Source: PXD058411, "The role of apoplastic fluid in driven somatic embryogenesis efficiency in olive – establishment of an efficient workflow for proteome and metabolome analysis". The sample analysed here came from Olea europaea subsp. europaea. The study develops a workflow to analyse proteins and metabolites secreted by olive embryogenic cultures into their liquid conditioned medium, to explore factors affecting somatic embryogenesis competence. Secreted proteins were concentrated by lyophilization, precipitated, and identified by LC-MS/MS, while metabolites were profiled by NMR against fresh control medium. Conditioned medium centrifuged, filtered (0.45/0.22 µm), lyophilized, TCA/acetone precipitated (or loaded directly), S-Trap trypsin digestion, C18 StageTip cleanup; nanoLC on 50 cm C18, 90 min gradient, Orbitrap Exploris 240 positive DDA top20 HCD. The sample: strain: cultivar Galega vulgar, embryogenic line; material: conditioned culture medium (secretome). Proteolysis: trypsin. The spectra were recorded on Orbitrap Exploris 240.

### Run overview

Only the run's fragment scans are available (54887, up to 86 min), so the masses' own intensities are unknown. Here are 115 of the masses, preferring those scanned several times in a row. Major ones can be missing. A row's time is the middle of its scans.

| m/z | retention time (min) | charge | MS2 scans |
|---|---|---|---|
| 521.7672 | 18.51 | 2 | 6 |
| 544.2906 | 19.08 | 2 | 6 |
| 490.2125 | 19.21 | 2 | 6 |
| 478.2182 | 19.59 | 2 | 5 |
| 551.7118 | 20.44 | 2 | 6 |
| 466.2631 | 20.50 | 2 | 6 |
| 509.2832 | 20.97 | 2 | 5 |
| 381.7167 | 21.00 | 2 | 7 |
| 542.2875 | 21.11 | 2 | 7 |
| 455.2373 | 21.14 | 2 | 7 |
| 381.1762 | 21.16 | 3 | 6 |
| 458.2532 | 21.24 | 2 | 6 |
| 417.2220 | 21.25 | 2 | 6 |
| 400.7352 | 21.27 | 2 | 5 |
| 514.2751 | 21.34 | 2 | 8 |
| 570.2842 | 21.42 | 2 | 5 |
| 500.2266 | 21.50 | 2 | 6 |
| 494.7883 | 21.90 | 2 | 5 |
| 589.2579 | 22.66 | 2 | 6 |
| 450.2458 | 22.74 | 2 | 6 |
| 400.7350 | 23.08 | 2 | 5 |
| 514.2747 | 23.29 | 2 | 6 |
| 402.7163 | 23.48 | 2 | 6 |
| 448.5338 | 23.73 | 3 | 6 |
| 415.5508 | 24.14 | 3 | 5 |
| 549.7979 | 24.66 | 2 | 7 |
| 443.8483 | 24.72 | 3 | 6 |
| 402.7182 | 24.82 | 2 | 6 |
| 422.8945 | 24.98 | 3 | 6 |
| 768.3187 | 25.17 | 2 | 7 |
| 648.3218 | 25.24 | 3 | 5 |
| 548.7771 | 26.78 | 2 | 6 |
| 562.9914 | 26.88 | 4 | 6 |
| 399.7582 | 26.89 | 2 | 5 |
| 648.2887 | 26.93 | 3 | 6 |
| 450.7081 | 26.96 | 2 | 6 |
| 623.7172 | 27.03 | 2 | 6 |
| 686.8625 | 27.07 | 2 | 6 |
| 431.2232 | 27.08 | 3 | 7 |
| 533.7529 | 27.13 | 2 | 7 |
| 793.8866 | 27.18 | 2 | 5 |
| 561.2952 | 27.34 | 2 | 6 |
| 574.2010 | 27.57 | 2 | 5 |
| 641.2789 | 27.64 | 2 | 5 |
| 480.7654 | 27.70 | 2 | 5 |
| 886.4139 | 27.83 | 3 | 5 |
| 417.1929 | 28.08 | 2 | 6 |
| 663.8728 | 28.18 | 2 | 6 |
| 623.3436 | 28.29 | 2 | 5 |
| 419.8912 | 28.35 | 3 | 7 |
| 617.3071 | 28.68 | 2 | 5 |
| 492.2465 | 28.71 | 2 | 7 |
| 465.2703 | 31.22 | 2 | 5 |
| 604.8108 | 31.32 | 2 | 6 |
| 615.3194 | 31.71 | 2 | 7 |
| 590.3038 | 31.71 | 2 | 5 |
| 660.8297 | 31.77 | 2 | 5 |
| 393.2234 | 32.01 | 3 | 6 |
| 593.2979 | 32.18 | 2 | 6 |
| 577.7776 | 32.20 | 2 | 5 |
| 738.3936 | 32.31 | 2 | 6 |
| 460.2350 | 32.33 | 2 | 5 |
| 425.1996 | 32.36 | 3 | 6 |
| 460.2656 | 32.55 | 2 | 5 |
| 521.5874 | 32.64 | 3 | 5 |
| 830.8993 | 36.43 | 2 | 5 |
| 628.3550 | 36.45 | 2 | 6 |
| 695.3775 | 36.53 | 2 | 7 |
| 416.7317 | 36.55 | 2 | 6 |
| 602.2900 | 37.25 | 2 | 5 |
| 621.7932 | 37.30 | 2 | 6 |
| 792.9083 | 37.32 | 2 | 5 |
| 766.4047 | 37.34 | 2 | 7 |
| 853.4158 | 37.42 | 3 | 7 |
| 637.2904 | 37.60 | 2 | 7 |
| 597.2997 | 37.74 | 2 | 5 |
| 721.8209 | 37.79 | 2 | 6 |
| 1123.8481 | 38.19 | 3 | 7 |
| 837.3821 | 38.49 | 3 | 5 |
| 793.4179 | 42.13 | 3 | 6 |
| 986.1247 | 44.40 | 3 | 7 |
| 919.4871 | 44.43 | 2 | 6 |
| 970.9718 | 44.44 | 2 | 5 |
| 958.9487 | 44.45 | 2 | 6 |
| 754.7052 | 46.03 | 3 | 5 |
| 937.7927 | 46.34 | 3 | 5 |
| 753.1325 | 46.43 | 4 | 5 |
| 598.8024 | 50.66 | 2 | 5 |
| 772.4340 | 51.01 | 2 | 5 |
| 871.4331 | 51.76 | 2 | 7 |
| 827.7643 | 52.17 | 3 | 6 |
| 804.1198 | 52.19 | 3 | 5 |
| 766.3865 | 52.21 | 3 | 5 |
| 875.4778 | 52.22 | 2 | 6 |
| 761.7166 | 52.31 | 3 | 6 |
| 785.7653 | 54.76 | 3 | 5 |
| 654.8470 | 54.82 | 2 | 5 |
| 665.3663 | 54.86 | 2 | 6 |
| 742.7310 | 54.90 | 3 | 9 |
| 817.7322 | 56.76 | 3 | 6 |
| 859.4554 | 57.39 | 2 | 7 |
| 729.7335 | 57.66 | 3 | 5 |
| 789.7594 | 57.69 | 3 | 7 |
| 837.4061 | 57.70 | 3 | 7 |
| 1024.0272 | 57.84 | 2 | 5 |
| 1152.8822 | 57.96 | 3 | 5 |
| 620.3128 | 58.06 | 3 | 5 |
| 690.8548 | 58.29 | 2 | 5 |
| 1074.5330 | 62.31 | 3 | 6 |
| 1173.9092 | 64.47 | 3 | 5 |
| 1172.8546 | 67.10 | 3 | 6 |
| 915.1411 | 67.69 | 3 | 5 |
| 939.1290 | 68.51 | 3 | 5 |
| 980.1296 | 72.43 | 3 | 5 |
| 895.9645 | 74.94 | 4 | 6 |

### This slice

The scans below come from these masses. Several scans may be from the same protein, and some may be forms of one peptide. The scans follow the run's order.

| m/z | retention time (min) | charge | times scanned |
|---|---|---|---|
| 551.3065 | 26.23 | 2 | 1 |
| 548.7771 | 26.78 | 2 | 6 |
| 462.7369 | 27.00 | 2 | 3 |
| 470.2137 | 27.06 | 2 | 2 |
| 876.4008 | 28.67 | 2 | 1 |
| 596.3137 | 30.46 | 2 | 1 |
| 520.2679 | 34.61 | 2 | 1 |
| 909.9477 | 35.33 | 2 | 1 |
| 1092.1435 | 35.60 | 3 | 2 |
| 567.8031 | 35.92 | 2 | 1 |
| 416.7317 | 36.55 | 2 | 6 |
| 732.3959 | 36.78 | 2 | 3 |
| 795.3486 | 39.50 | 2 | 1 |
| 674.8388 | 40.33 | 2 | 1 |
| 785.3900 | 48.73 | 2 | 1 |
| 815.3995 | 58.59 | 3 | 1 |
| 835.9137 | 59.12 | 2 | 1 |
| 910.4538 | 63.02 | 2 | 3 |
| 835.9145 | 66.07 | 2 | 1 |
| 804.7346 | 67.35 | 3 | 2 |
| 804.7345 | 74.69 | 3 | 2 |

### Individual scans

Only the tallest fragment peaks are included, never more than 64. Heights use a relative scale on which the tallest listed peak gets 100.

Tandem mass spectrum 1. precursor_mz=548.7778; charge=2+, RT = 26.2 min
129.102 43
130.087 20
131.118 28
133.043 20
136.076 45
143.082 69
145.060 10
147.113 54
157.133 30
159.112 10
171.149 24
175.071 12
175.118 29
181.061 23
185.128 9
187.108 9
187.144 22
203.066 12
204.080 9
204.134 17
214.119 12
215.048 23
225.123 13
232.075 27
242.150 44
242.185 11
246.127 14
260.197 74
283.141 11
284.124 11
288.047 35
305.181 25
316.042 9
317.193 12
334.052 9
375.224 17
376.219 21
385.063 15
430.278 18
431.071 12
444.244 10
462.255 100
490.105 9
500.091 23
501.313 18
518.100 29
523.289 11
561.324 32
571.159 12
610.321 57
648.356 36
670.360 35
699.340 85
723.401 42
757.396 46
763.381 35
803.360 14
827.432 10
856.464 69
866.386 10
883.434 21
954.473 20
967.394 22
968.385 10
Best candidate: AAAC(cam)ISFATGK (prob. 0.99)
Explained peaks:
129.102 → y1-H2O+
130.087 → y1-NH3+
133.043 → immonium C(cam)
143.082 → b2+
147.113 → y1+
187.108 → y2-NH3+
204.134 → y2+
214.119 → b3+
305.181 → y3+
376.219 → y4+
523.289 → y5+
610.321 → y6+
723.401 → y7+
883.434 → y8+
954.473 → y9+

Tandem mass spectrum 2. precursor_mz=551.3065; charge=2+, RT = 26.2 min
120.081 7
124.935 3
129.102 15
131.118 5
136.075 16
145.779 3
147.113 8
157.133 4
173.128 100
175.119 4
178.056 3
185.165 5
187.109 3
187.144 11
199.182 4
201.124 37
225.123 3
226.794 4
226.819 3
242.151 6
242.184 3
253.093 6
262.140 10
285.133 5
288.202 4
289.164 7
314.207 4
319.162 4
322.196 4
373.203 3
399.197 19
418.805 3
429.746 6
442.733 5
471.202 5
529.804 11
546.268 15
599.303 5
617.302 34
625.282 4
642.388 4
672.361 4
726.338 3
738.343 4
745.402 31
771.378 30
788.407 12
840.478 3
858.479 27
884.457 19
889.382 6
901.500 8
Best candidate: SLIK(carb)AFHDK (prob. 0.85); or something else (prob. 0.15)
Explained peaks:
120.081 → immonium F
129.102 → y1-H2O+
147.113 → y1+
173.128 → a2+
201.124 → b2+
253.093 → int HD
262.140 → y2+
285.133 → int FH
314.207 → b3+
399.197 → y3+
442.733 → y7-NH3++
471.202 → int AFHD
546.268 → y4+
599.303 → y5-H2O+
617.302 → y5+
771.378 → y6-NH3+
788.407 → y6+
840.478 → b7+
884.457 → y7-NH3+
901.500 → y7+

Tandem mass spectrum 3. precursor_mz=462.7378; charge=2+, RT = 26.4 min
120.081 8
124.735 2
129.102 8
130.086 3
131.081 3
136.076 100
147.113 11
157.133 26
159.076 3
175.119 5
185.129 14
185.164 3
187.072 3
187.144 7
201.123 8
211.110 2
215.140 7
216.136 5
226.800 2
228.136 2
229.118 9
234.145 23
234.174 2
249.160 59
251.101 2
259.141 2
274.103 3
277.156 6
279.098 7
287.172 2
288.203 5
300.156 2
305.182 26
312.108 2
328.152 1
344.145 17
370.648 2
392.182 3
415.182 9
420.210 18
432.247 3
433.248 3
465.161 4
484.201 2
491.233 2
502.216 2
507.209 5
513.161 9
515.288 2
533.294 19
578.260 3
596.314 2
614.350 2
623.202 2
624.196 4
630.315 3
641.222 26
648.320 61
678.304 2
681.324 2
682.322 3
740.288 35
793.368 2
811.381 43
Best candidate: LYDLDASK (prob. 0.99)
Explained peaks:
129.102 → y1-H2O+
130.086 → y1-NH3+
131.081 → int AS-CO
136.076 → immonium Y
147.113 → y1+
159.076 → int AS
187.072 → int DA
201.123 → int DL-CO
216.136 → y2-H2O+
229.118 → int DL
234.145 → y2+
249.160 → a2+
251.101 → int YD-CO
259.141 → b2-H2O+
274.103 → int DAS
277.156 → b2+
279.098 → int YD
287.172 → y3-H2O+
300.156 → int LDA
305.182 → y3+
344.145 → int DLD
392.182 → b3+
415.182 → int DLDA
420.210 → y4+
507.209 → int YDLD
533.294 → y5+
630.315 → y6-H2O+
648.320 → y6+
793.368 → y7-H2O+
811.381 → y7+

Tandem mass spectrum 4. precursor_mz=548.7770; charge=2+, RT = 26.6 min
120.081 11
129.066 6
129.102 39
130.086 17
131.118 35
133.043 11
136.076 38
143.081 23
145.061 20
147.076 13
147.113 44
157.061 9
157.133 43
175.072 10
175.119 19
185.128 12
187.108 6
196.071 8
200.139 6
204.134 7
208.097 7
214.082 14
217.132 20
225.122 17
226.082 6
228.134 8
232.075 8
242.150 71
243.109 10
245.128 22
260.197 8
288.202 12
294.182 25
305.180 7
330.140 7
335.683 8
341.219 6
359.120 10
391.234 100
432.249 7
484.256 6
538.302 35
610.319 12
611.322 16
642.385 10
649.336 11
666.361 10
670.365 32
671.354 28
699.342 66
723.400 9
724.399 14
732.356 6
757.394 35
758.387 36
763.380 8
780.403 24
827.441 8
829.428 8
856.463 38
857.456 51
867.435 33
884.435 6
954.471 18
The same precursor as scan 1 and at about the same time. Recurring here: scan 1's b2+, y1+, y2+, y3+, y6+, y7+ and y9+.
Best candidate: AAAC(cam)ISFATGK (prob. 0.90)
Explained peaks:
120.081 → immonium F
129.102 → y1-H2O+
130.086 → y1-NH3+
133.043 → immonium C(cam)
143.081 → b2+
147.113 → y1+
187.108 → y2-NH3+
204.134 → y2+
305.180 → y3+
610.319 → y6+
723.400 → y7+
954.471 → y9+

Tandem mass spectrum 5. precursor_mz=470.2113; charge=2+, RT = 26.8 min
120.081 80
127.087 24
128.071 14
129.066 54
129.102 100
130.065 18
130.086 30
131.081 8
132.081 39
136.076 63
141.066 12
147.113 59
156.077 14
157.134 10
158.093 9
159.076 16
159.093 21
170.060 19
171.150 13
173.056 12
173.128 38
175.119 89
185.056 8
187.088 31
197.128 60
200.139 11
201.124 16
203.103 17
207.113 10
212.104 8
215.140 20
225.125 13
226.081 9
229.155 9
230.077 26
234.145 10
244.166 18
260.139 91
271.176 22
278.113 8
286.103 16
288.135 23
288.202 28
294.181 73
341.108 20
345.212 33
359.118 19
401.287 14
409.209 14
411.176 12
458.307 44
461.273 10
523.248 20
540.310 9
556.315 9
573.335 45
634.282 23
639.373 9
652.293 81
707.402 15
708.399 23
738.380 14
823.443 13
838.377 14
Best candidate: TWENDFK (prob. 0.90)
Explained peaks:
120.081 → immonium F
129.102 → y1-H2O+
130.086 → y1-NH3+
147.113 → y1+
159.093 → immonium W
260.139 → a2+
288.135 → b2+
294.181 → y2+
341.108 → int END-H2O
359.118 → int END
409.209 → y3+
411.176 → y6-NH3++
523.248 → y4+
634.282 → y5-H2O+
652.293 → y5+
838.377 → y6+

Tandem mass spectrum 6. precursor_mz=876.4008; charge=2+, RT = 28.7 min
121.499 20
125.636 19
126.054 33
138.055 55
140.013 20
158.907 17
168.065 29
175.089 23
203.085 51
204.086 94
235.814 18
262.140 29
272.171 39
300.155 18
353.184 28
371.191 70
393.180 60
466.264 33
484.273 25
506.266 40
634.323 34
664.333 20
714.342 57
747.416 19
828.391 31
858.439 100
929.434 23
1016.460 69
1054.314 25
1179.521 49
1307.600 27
Best candidate: AMLEQYSTNPESEPR (prob. 0.99)
Explained peaks:
175.089 → a2+
203.085 → b2+
272.171 → y2+
353.184 → int LEQ-H2O
371.191 → int LEQ
714.342 → y6+
828.391 → y7+
929.434 → y8+
1016.460 → y9+
1179.521 → y10+
1307.600 → y11+

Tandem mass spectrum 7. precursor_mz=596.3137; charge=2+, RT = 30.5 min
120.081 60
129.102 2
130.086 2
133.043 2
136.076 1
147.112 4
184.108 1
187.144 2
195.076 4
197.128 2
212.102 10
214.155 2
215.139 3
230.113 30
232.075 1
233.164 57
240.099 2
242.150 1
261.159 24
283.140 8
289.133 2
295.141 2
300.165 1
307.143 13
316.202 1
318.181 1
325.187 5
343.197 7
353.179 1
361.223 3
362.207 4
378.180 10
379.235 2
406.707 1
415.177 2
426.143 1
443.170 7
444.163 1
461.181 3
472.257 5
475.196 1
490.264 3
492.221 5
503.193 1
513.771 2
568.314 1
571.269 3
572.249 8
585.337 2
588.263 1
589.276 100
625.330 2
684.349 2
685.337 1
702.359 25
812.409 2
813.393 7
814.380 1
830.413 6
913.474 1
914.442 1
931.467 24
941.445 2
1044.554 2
Best candidate: FLTQIPNAC(cam)K (prob. 0.99)
Explained peaks:
120.081 → immonium F
129.102 → y1-H2O+
130.086 → y1-NH3+
133.043 → immonium C(cam)
147.112 → y1+
184.108 → int PN-CO
187.144 → int LT-CO
197.128 → int LT-H2O
212.102 → int PN
214.155 → int QI-CO
215.139 → int LT
230.113 → int TQ
232.075 → int AC(cam)
233.164 → a2+
242.150 → int QI
261.159 → b2+
283.140 → int PNA
289.133 → y2-H2O+
295.141 → y5++
307.143 → y2+
325.187 → int IPN
343.197 → int LTQ
362.207 → b3+
378.180 → y3+
443.170 → int PNAC(cam)
472.257 → b4-H2O+
475.196 → y4-NH3+
490.264 → b4+
492.221 → y4+
513.771 → y9-H2O++
572.249 → y5-NH3+
585.337 → b5-H2O+
589.276 → y5+
685.337 → y6-NH3+
702.359 → y6+
813.393 → y7-NH3+
830.413 → y7+
914.442 → y8-NH3+
931.467 → y8+
1044.554 → y9+

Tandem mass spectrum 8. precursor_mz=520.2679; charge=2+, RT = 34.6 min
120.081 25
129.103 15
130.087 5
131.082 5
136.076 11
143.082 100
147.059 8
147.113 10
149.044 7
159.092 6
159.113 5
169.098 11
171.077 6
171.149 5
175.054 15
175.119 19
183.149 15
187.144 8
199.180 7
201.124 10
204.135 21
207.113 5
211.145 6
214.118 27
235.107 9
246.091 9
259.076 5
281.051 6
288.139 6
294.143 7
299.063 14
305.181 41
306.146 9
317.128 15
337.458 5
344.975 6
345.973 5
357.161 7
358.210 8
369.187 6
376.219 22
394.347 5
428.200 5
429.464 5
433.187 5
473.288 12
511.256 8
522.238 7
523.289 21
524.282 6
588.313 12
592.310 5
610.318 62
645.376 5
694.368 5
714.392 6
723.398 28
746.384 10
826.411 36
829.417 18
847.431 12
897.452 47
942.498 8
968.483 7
Against scan 4, the neutral mass is about 57.02 Da lighter. Recurring here: that scan's b2+, y1+, y2+, y3+, y6+ and y7+. Shifted by that mass: that scan's y9+ to 897.452.
Best candidate: AAACISFATGK (prob. 0.99)
Explained peaks:
120.081 → immonium F
129.103 → y1-H2O+
130.087 → y1-NH3+
143.082 → b2+
147.059 → int AC-CO
147.113 → y1+
175.054 → int AC
201.124 → int IS
204.135 → y2+
207.113 → int SF-CO
214.118 → b3+
235.107 → int SF
246.091 → int AAC
288.139 → int ACI
305.181 → y3+
306.146 → int SFA
317.128 → b4+
358.210 → y4-H2O+
376.219 → y4+
511.256 → prec-H2O++
523.289 → y5+
592.310 → y6-H2O+
610.318 → y6+
723.398 → y7+
826.411 → y8+
897.452 → y9+
968.483 → y10+

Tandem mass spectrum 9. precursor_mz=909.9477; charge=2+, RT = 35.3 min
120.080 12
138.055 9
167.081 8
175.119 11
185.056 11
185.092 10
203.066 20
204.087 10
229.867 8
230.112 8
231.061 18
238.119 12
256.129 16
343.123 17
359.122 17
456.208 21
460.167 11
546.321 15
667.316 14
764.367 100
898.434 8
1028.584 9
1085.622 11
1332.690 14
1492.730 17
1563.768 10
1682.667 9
Best candidate: PSAAC(cam)C(cam)SGLQQLAQTVK (prob. 0.90)
Explained peaks:
167.081 → b2-H2O+
185.092 → b2+
230.112 → int SAA
238.119 → b3-H2O+
256.129 → b3+
546.321 → y5+
1085.622 → y10+
1332.690 → y12+
1492.730 → y13+
1563.768 → y14+

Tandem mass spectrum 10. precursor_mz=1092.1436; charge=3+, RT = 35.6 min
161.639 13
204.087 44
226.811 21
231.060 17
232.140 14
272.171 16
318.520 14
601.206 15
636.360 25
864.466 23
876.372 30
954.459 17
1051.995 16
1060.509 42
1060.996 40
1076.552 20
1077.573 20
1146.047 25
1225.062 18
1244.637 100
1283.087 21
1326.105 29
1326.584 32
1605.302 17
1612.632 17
Best candidate: DDTQYSDGTGNPDTGDDFKPAPDIDHLNPR as its M+1 isotope (prob. 0.80); or DDTQ(deam)YSDGTGNPDTGDDFKPAPDIDHLNPR (prob. 0.05); or something else (prob. 0.15)
Deamidation and a 13C precursor both add about 1 Da.
Explained peaks (top candidate):
231.060 → b2+
272.171 → y2+
601.206 → int PDTGDD
636.360 → y5+
864.466 → y7+
954.459 → y17++
1051.995 → y19-NH3++
1060.509 → y19++
1076.552 → y9+
1146.047 → y21++
1225.062 → y23++
1244.637 → y11+
1326.105 → y25++

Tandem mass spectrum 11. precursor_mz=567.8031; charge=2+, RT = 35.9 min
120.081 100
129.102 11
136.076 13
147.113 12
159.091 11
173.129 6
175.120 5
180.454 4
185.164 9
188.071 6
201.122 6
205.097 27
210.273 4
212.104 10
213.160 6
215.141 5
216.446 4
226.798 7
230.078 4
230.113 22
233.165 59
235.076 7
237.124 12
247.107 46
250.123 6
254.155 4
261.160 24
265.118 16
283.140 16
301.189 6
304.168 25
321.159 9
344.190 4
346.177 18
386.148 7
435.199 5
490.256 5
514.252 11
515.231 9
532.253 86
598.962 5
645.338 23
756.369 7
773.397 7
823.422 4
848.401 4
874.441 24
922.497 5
Compared with scan 7, this peptide measures about 57.02 Da lighter. Shared peaks include scan 7's b2+ and y1+. Shifted by that mass: that scan's y2+ to 250.123, y3+ to 321.159, y4+ to 435.199, y5+ to 532.253, y6+ to 645.338.
Best candidate: FLTQIPNACK (prob. 0.99)
Explained peaks:
120.081 → immonium F
129.102 → y1-H2O+
147.113 → y1+
212.104 → int PN
215.141 → int LT
230.113 → int TQ
233.165 → a2+
250.123 → y2+
261.160 → b2+
283.140 → int PNA
321.159 → y3+
386.148 → int PNAC
435.199 → y4+
515.231 → y5-NH3+
532.253 → y5+
645.338 → y6+
756.369 → y7-NH3+
773.397 → y7+
874.441 → y8+

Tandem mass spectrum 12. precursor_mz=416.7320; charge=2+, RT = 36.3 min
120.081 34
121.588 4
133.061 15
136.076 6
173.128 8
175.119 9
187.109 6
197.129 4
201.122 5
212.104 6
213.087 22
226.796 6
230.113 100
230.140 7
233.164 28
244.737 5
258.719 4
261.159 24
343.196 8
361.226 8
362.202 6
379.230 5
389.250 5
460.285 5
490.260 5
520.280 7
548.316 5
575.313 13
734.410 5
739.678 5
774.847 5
Relative to scan 11, this peptide measures about 302.14 Da lighter. Shared peaks include scan 11's b2+. Moved by the same mass: that scan's y4+ to 133.061 (y1+ here), y5+ to 230.113 (y2+ here), y6+ to 343.196 (y3+ here).
Best candidate: FLTQIPN (prob. 0.98)
Explained peaks:
120.081 → immonium F
133.061 → y1+
212.104 → y2-H2O+
213.087 → y2-NH3+
230.113 → y2+
233.164 → a2+
261.159 → b2+
343.196 → y3+
362.202 → b3+
490.260 → b4+

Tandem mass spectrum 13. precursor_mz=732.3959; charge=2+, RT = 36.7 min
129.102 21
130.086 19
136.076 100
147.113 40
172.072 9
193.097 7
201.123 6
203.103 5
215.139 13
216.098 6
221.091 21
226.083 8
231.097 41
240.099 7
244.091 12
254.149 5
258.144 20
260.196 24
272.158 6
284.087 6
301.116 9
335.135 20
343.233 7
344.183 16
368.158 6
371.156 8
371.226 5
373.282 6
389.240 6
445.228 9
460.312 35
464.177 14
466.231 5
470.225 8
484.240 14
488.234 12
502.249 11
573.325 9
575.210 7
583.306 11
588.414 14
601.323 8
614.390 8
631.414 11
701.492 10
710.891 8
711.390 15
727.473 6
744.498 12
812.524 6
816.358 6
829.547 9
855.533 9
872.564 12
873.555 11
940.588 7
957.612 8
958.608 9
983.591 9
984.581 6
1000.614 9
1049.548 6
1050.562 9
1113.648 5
Best candidate: YGNEQQLK(carb)SLIK (prob. 0.90)
Explained peaks:
129.102 → y1-H2O+
130.086 → y1-NH3+
136.076 → immonium Y
147.113 → y1+
172.072 → int GN
193.097 → a2+
201.123 → int SL
216.098 → int NE-CO
221.091 → b2+
226.083 → int NE-H2O
244.091 → int NE
260.196 → y2+
301.116 → int GNE
335.135 → b3+
373.282 → y3+
460.312 → y4+
464.177 → b4+
575.210 → b5-NH3+
614.390 → y5-NH3+
631.414 → y5+
727.473 → y6-NH3+
744.498 → y6+
816.358 → b7-NH3+
855.533 → y7-NH3+
872.564 → y7+
983.591 → y8-NH3+
1000.614 → y8+

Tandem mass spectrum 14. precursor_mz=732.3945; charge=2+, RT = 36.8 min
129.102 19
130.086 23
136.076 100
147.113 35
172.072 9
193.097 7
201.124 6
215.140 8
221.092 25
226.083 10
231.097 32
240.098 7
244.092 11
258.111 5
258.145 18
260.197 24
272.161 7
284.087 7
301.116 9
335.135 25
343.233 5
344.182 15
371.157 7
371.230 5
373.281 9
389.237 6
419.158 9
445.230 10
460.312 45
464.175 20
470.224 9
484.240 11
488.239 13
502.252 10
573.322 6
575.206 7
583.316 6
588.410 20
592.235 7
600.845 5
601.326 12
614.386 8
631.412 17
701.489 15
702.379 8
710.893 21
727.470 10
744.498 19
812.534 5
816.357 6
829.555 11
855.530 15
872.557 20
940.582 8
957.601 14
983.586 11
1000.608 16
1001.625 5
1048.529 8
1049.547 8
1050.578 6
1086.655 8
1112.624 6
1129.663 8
Same precursor as scan 13 and at about the same time. Shared peaks include that scan's y1+, y2+, y3+, y4+, y5+, y6+, y7+ and y8+.
Best candidate: YGNEQQLK(carb)SLIK (prob. 0.90)
Explained peaks:
129.102 → y1-H2O+
130.086 → y1-NH3+
136.076 → immonium Y
147.113 → y1+
172.072 → int GN
193.097 → a2+
201.124 → int SL
221.092 → b2+
226.083 → int NE-H2O
244.092 → int NE
260.197 → y2+
301.116 → int GNE
335.135 → b3+
373.281 → y3+
460.312 → y4+
464.175 → b4+
575.206 → b5-NH3+
592.235 → b5+
614.386 → y5-NH3+
631.412 → y5+
727.470 → y6-NH3+
744.498 → y6+
816.357 → b7-NH3+
855.530 → y7-NH3+
872.557 → y7+
983.586 → y8-NH3+
1000.608 → y8+
1112.624 → y9-NH3+
1129.663 → y9+

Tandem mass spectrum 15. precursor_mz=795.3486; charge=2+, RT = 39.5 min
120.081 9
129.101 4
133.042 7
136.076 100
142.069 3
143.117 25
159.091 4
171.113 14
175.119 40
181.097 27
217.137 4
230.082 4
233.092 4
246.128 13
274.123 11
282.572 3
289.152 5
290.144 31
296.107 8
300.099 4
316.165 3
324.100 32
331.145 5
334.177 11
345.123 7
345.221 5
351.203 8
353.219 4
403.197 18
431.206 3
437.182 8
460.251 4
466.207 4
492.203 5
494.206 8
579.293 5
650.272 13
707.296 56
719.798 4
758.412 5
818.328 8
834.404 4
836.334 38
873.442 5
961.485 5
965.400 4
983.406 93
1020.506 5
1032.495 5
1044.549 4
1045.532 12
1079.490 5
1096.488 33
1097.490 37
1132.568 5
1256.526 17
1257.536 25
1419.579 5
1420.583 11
Best candidate: GIYC(cam)IFEGGTSDDR (prob. 0.99)
Explained peaks:
120.081 → immonium F
133.042 → immonium C(cam)
136.076 → immonium Y
143.117 → a2+
171.113 → b2+
175.119 → y1+
246.128 → int C(cam)I-CO
274.123 → int C(cam)I
290.144 → y2+
296.107 → int YC(cam)-CO
316.165 → b3-H2O+
324.100 → int YC(cam)
334.177 → b3+
437.182 → int IYC(cam)
492.203 → y4+
494.206 → b4+
650.272 → y6+
707.296 → y7+
818.328 → y8-H2O+
836.334 → y8+
965.400 → y9-H2O+
983.406 → y9+
1096.488 → y10+
1097.490 → y10+ isotope
1256.526 → y11+
1257.536 → y11+ isotope
1419.579 → y12+

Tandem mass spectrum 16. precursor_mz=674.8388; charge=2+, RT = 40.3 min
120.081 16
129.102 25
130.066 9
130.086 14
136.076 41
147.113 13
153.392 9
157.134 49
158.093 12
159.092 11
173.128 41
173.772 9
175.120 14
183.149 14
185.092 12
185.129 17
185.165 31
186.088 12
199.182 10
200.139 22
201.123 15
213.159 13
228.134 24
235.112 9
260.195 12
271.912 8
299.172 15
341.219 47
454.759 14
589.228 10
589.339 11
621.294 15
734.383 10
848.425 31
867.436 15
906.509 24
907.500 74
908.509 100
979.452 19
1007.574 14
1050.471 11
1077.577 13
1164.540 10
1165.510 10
Best candidate: ALNAMNLDMDIK (prob. 0.99)
Explained peaks:
129.102 → y1-H2O+
130.086 → y1-NH3+
147.113 → y1+
157.134 → a2+
185.129 → b2+
260.195 → y2+
299.172 → b3+
621.294 → y5+
734.383 → y6+
848.425 → y7+
979.452 → y8+
1164.540 → y10+

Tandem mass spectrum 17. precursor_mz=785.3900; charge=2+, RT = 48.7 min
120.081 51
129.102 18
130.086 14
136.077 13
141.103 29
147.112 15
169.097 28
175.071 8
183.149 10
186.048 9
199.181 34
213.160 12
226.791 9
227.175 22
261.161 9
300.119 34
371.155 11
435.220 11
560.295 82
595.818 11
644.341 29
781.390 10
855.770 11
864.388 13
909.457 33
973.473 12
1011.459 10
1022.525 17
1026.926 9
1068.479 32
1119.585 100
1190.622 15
Best candidate: LLFQGFNWESSNK (prob. 0.99)
Explained peaks:
120.081 → immonium F
129.102 → y1-H2O+
130.086 → y1-NH3+
147.112 → y1+
199.181 → a2+
227.175 → b2+
261.161 → y2+
435.220 → y4+
864.388 → y7+
1011.459 → y8+
1068.479 → y9+

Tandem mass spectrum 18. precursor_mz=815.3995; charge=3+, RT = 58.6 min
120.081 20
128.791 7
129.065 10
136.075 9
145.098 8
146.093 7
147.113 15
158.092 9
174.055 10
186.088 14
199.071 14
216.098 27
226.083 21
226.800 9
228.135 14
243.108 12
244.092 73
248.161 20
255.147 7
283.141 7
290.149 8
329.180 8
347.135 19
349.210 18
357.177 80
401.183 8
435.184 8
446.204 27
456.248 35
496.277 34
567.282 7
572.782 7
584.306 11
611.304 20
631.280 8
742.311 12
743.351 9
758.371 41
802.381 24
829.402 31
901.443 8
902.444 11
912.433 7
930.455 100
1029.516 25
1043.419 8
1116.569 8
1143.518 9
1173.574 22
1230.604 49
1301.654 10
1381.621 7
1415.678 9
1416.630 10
Best candidate: NELVQW(diox)VQNAGGSVTAFDFTTK (prob. 0.90)
Explained peaks:
120.081 → immonium F
129.065 → int AG
147.113 → y1+
158.092 → int NA-CO
186.088 → int NA
216.098 → a2+
226.083 → b2-H2O+
228.135 → int VQ
243.108 → int QN
244.092 → b2+
248.161 → y2+
329.180 → a3+
347.135 → int QW(diox)
349.210 → y3+
357.177 → b3+
446.204 → int VQW(diox)
456.248 → b4+
496.277 → y4+
567.282 → b5-NH3+
584.306 → b5+
611.304 → y5+
758.371 → y6+
802.381 → b6+
829.402 → y7+
901.443 → b7+
912.433 → y8-H2O+
930.455 → y8+
1029.516 → b8+
1116.569 → y10+
1173.574 → y11+
1230.604 → y12+
1301.654 → y13+
1415.678 → b13+

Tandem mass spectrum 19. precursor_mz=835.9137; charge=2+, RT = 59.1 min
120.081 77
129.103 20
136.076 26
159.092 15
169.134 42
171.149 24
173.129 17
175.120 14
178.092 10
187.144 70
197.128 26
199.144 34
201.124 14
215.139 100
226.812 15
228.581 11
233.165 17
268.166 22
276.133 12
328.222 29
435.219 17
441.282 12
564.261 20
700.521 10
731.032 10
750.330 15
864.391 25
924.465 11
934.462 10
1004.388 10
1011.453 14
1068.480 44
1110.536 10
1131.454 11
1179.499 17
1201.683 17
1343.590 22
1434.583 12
Relative to scan 17, this peptide measures about 101.05 Da heavier. Recurring here: scan 17's y4+, y7+, y8+ and y9+. Shifted by that mass: that scan's b2+ to 328.222 (b3+ here).
Best candidate: TLLFQGFNWESSNK (prob. 0.99)
Explained peaks:
120.081 → immonium F
129.103 → y1-H2O+
159.092 → immonium W
187.144 → a2+
197.128 → b2-H2O+
215.139 → b2+
276.133 → int FQ
328.222 → b3+
435.219 → y4+
564.261 → y5+
750.330 → y6+
864.391 → y7+
1011.453 → y8+
1068.480 → y9+
1179.499 → y10-NH3+
1343.590 → y11+

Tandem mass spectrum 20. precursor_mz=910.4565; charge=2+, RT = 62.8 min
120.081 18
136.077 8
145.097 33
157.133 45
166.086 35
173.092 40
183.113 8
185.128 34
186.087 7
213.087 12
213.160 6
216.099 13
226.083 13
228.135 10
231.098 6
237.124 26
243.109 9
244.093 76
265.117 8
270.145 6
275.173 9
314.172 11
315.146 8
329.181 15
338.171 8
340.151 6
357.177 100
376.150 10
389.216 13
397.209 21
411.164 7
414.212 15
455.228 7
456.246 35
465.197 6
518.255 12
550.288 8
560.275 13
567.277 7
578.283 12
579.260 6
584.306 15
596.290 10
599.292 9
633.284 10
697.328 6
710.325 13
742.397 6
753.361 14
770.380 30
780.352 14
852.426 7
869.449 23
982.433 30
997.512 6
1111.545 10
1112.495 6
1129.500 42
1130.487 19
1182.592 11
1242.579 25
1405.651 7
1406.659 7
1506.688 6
Relative to scan 18, the neutral mass is about 624.28 Da lighter. Shared peaks include that scan's b2+, b3+, b4+ and b5+.
Best candidate: NELVQWVQNAGGSVTAF (prob. 0.99)
Explained peaks:
120.081 → immonium F
145.097 → int TA-CO
166.086 → y1+
173.092 → int TA
186.087 → int NA
213.160 → int LV
216.099 → a2+
226.083 → b2-H2O+
228.135 → int VQ
237.124 → y2+
243.109 → int QN
244.093 → b2+
315.146 → int QW
329.181 → a3+
338.171 → y3+
340.151 → b3-NH3+
357.177 → b3+
414.212 → int VQW
456.246 → b4+
567.277 → b5-NH3+
584.306 → b5+
753.361 → b6-NH3+
770.380 → b6+
852.426 → b7-NH3+
869.449 → b7+
997.512 → b8+
1111.545 → b9+
1182.592 → b10+

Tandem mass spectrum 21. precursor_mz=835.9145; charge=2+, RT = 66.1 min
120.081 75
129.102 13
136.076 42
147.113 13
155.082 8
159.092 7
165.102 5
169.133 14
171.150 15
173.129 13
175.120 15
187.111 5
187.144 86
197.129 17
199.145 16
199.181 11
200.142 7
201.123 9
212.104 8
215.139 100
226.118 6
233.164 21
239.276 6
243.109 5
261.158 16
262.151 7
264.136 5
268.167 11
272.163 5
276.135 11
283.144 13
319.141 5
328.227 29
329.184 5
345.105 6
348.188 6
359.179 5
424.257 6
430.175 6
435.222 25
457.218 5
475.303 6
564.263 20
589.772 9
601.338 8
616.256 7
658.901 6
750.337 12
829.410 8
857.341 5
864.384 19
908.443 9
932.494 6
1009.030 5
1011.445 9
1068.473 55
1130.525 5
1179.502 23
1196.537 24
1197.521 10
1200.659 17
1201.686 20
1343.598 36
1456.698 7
Same precursor as scan 19, but 7 min later. Shared peaks include that scan's b3+, y4+, y5+, y6+, y7+, y8+, y9+ and y11+.
Best candidate: TLLFQGFNWESSNK (prob. 0.99)
Explained peaks:
120.081 → immonium F
129.102 → y1-H2O+
147.113 → y1+
159.092 → immonium W
187.144 → a2+
197.129 → b2-H2O+
215.139 → b2+
261.158 → y2+
276.135 → int FQ
319.141 → int GFN
328.227 → b3+
348.188 → y3+
430.175 → int NWE
435.222 → y4+
564.263 → y5+
589.772 → y10-H2O++
750.337 → y6+
864.384 → y7+
1011.445 → y8+
1068.473 → y9+
1179.502 → y10-NH3+
1196.537 → y10+
1343.598 → y11+
1456.698 → y12+

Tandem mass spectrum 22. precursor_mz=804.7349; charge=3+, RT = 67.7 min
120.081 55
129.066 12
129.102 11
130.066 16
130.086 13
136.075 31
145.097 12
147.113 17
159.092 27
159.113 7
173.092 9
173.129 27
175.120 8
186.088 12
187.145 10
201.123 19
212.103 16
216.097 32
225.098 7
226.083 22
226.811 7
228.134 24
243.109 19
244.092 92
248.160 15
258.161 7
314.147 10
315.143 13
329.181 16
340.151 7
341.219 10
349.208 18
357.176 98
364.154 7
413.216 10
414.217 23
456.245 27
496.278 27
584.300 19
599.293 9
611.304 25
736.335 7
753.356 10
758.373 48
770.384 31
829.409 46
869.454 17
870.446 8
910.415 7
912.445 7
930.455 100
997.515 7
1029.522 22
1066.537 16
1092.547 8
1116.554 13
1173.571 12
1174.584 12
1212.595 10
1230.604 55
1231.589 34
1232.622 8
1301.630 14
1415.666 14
Against scan 18, this peptide measures about 31.99 Da lighter. Shared peaks include that scan's y5+, y6+, y7+, y8+, y10+, y11+, y12+ and y13+. Moved by the same mass: scan 18's b6+ to 770.384, b7+ to 869.454, b8+ to 997.515.
Best candidate: NELVQWVQNAGGSVTAFDFTTK (prob. 0.99)
Explained peaks:
120.081 → immonium F
129.066 → int AG
129.102 → y1-H2O+
130.086 → y1-NH3+
145.097 → int TA-CO
147.113 → y1+
159.092 → immonium W
173.092 → int TA
173.129 → int VT-CO
186.088 → int NA
201.123 → int VT
216.097 → a2+
226.083 → b2-H2O+
228.134 → int VQ
243.109 → int QN
244.092 → b2+
248.160 → y2+
314.147 → int QNA
315.143 → int QW
329.181 → a3+
340.151 → b3-NH3+
341.219 → int LVQ
349.208 → y3+
357.176 → b3+
413.216 → int VQNA
456.245 → b4+
496.278 → y4+
584.300 → b5+
611.304 → y5+
753.356 → b6-NH3+
758.373 → y6+
770.384 → b6+
829.409 → y7+
869.454 → b7+
912.445 → y8-H2O+
930.455 → y8+
997.515 → b8+
1029.522 → y9+
1116.554 → y10+
1173.571 → y11+
1174.584 → y11+ isotope
1212.595 → y12-H2O+
1230.604 → y12+
1301.630 → y13+
1415.666 → y14+

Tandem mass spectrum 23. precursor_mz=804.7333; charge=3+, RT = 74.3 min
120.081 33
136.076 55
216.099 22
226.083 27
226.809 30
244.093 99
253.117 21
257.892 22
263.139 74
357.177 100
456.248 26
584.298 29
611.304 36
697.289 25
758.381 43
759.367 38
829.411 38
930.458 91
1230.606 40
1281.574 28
The same precursor as scan 22, but 7 min later. The peaks in common include that scan's b2+, b3+, b4+, y5+, y6+, y7+, y8+ and y12+.
Best candidate: NELVQWVQNAGGSVTAFDFTTK (prob. 0.90)
Explained peaks:
120.081 → immonium F
216.099 → a2+
226.083 → b2-H2O+
244.093 → b2+
357.177 → b3+
456.248 → b4+
611.304 → y5+
758.381 → y6+
829.411 → y7+
930.458 → y8+
1230.606 → y12+

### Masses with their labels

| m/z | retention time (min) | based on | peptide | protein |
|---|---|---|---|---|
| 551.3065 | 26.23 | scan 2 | SLIK(carb)AFHDK | Alpha-amylase (A0A8S0PKP6) |
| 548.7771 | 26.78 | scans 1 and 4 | AAAC(cam)ISFATGK | Non-specific lipid-transfer protein (A0A8S0PI75) |
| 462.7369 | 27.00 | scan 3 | LYDLDASK | Alpha-amylase (A0A8S0PKP6) |
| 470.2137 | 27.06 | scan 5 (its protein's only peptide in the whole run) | TWENDFK | Receptor kinase THESEUS 1 (A0A8S0USZ7) (rests on one peptide) |
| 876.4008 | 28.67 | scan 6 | AMLEQYSTNPESEPR | 3-hydroxyisobutyryl-CoA hydrolase (A0A8S0VPV2) |
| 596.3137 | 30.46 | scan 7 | FLTQIPNAC(cam)K | Non-specific lipid-transfer protein (A0A8S0PI75) |
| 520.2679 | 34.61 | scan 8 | AAACISFATGK | Non-specific lipid-transfer protein (A0A8S0PI75) |
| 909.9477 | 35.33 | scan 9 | PSAAC(cam)C(cam)SGLQQLAQTVK | Non-specific lipid-transfer protein (A0A8S0PI75) |
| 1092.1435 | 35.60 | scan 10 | DDTQYSDGTGNPDTGDDFKPAPDIDHLNPR as its M+1 isotope (uncertain) | Alpha-amylase (A0A8S0PKP6) |
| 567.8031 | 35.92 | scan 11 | FLTQIPNACK | Non-specific lipid-transfer protein (A0A8S0PI75) |
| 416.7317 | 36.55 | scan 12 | FLTQIPN | Non-specific lipid-transfer protein (A0A8S0PI75) |
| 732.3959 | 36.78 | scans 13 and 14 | YGNEQQLK(carb)SLIK | Alpha-amylase (A0A8S0PKP6) |
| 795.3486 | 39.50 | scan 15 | GIYC(cam)IFEGGTSDDR | Alpha-amylase (A0A8S0PKP6) |
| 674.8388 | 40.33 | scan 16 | ALNAMNLDMDIK | 3-hydroxyisobutyryl-CoA hydrolase (A0A8S0VPV2) |
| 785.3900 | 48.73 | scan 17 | LLFQGFNWESSNK | Alpha-amylase (A0A8S0PKP6) |
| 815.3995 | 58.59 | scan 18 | NELVQW(diox)VQNAGGSVTAFDFTTK | a variant or close relative of Alpha-amylase (A0A8S0PKP6) |
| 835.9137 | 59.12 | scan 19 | TLLFQGFNWESSNK | Alpha-amylase (A0A8S0PKP6) |
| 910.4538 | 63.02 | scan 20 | NELVQWVQNAGGSVTAF | a variant or close relative of Alpha-amylase (A0A8S0PKP6) |
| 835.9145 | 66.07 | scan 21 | TLLFQGFNWESSNK | Alpha-amylase (A0A8S0PKP6) |
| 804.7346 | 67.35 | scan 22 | NELVQWVQNAGGSVTAFDFTTK | a variant or close relative of Alpha-amylase (A0A8S0PKP6) |
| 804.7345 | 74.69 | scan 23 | NELVQWVQNAGGSVTAFDFTTK | a variant or close relative of Alpha-amylase (A0A8S0PKP6) |

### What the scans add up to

- Scans 1, 4, 7, 8, 9, 11 and 12: 4 peptides of Non-specific lipid-transfer protein (OLEA9_A024797, A0A8S0PI75). These scans cover residues 35-45, 49-65 and 91-100 of its 115 residues.
- Scans 2, 3, 10, 13, 14, 15, 17, 18, 19, 20, 21, 22 and 23: 9 peptides of Alpha-amylase (OLEA9_A107888, A0A8S0PKP6) or of its close relatives.
- Scans 6 and 16: 2 peptides of 3-hydroxyisobutyryl-CoA hydrolase (OLEA9_A051050, A0A8S0VPV2). These scans cover residues 73-84 and 266-280 of its 424 residues.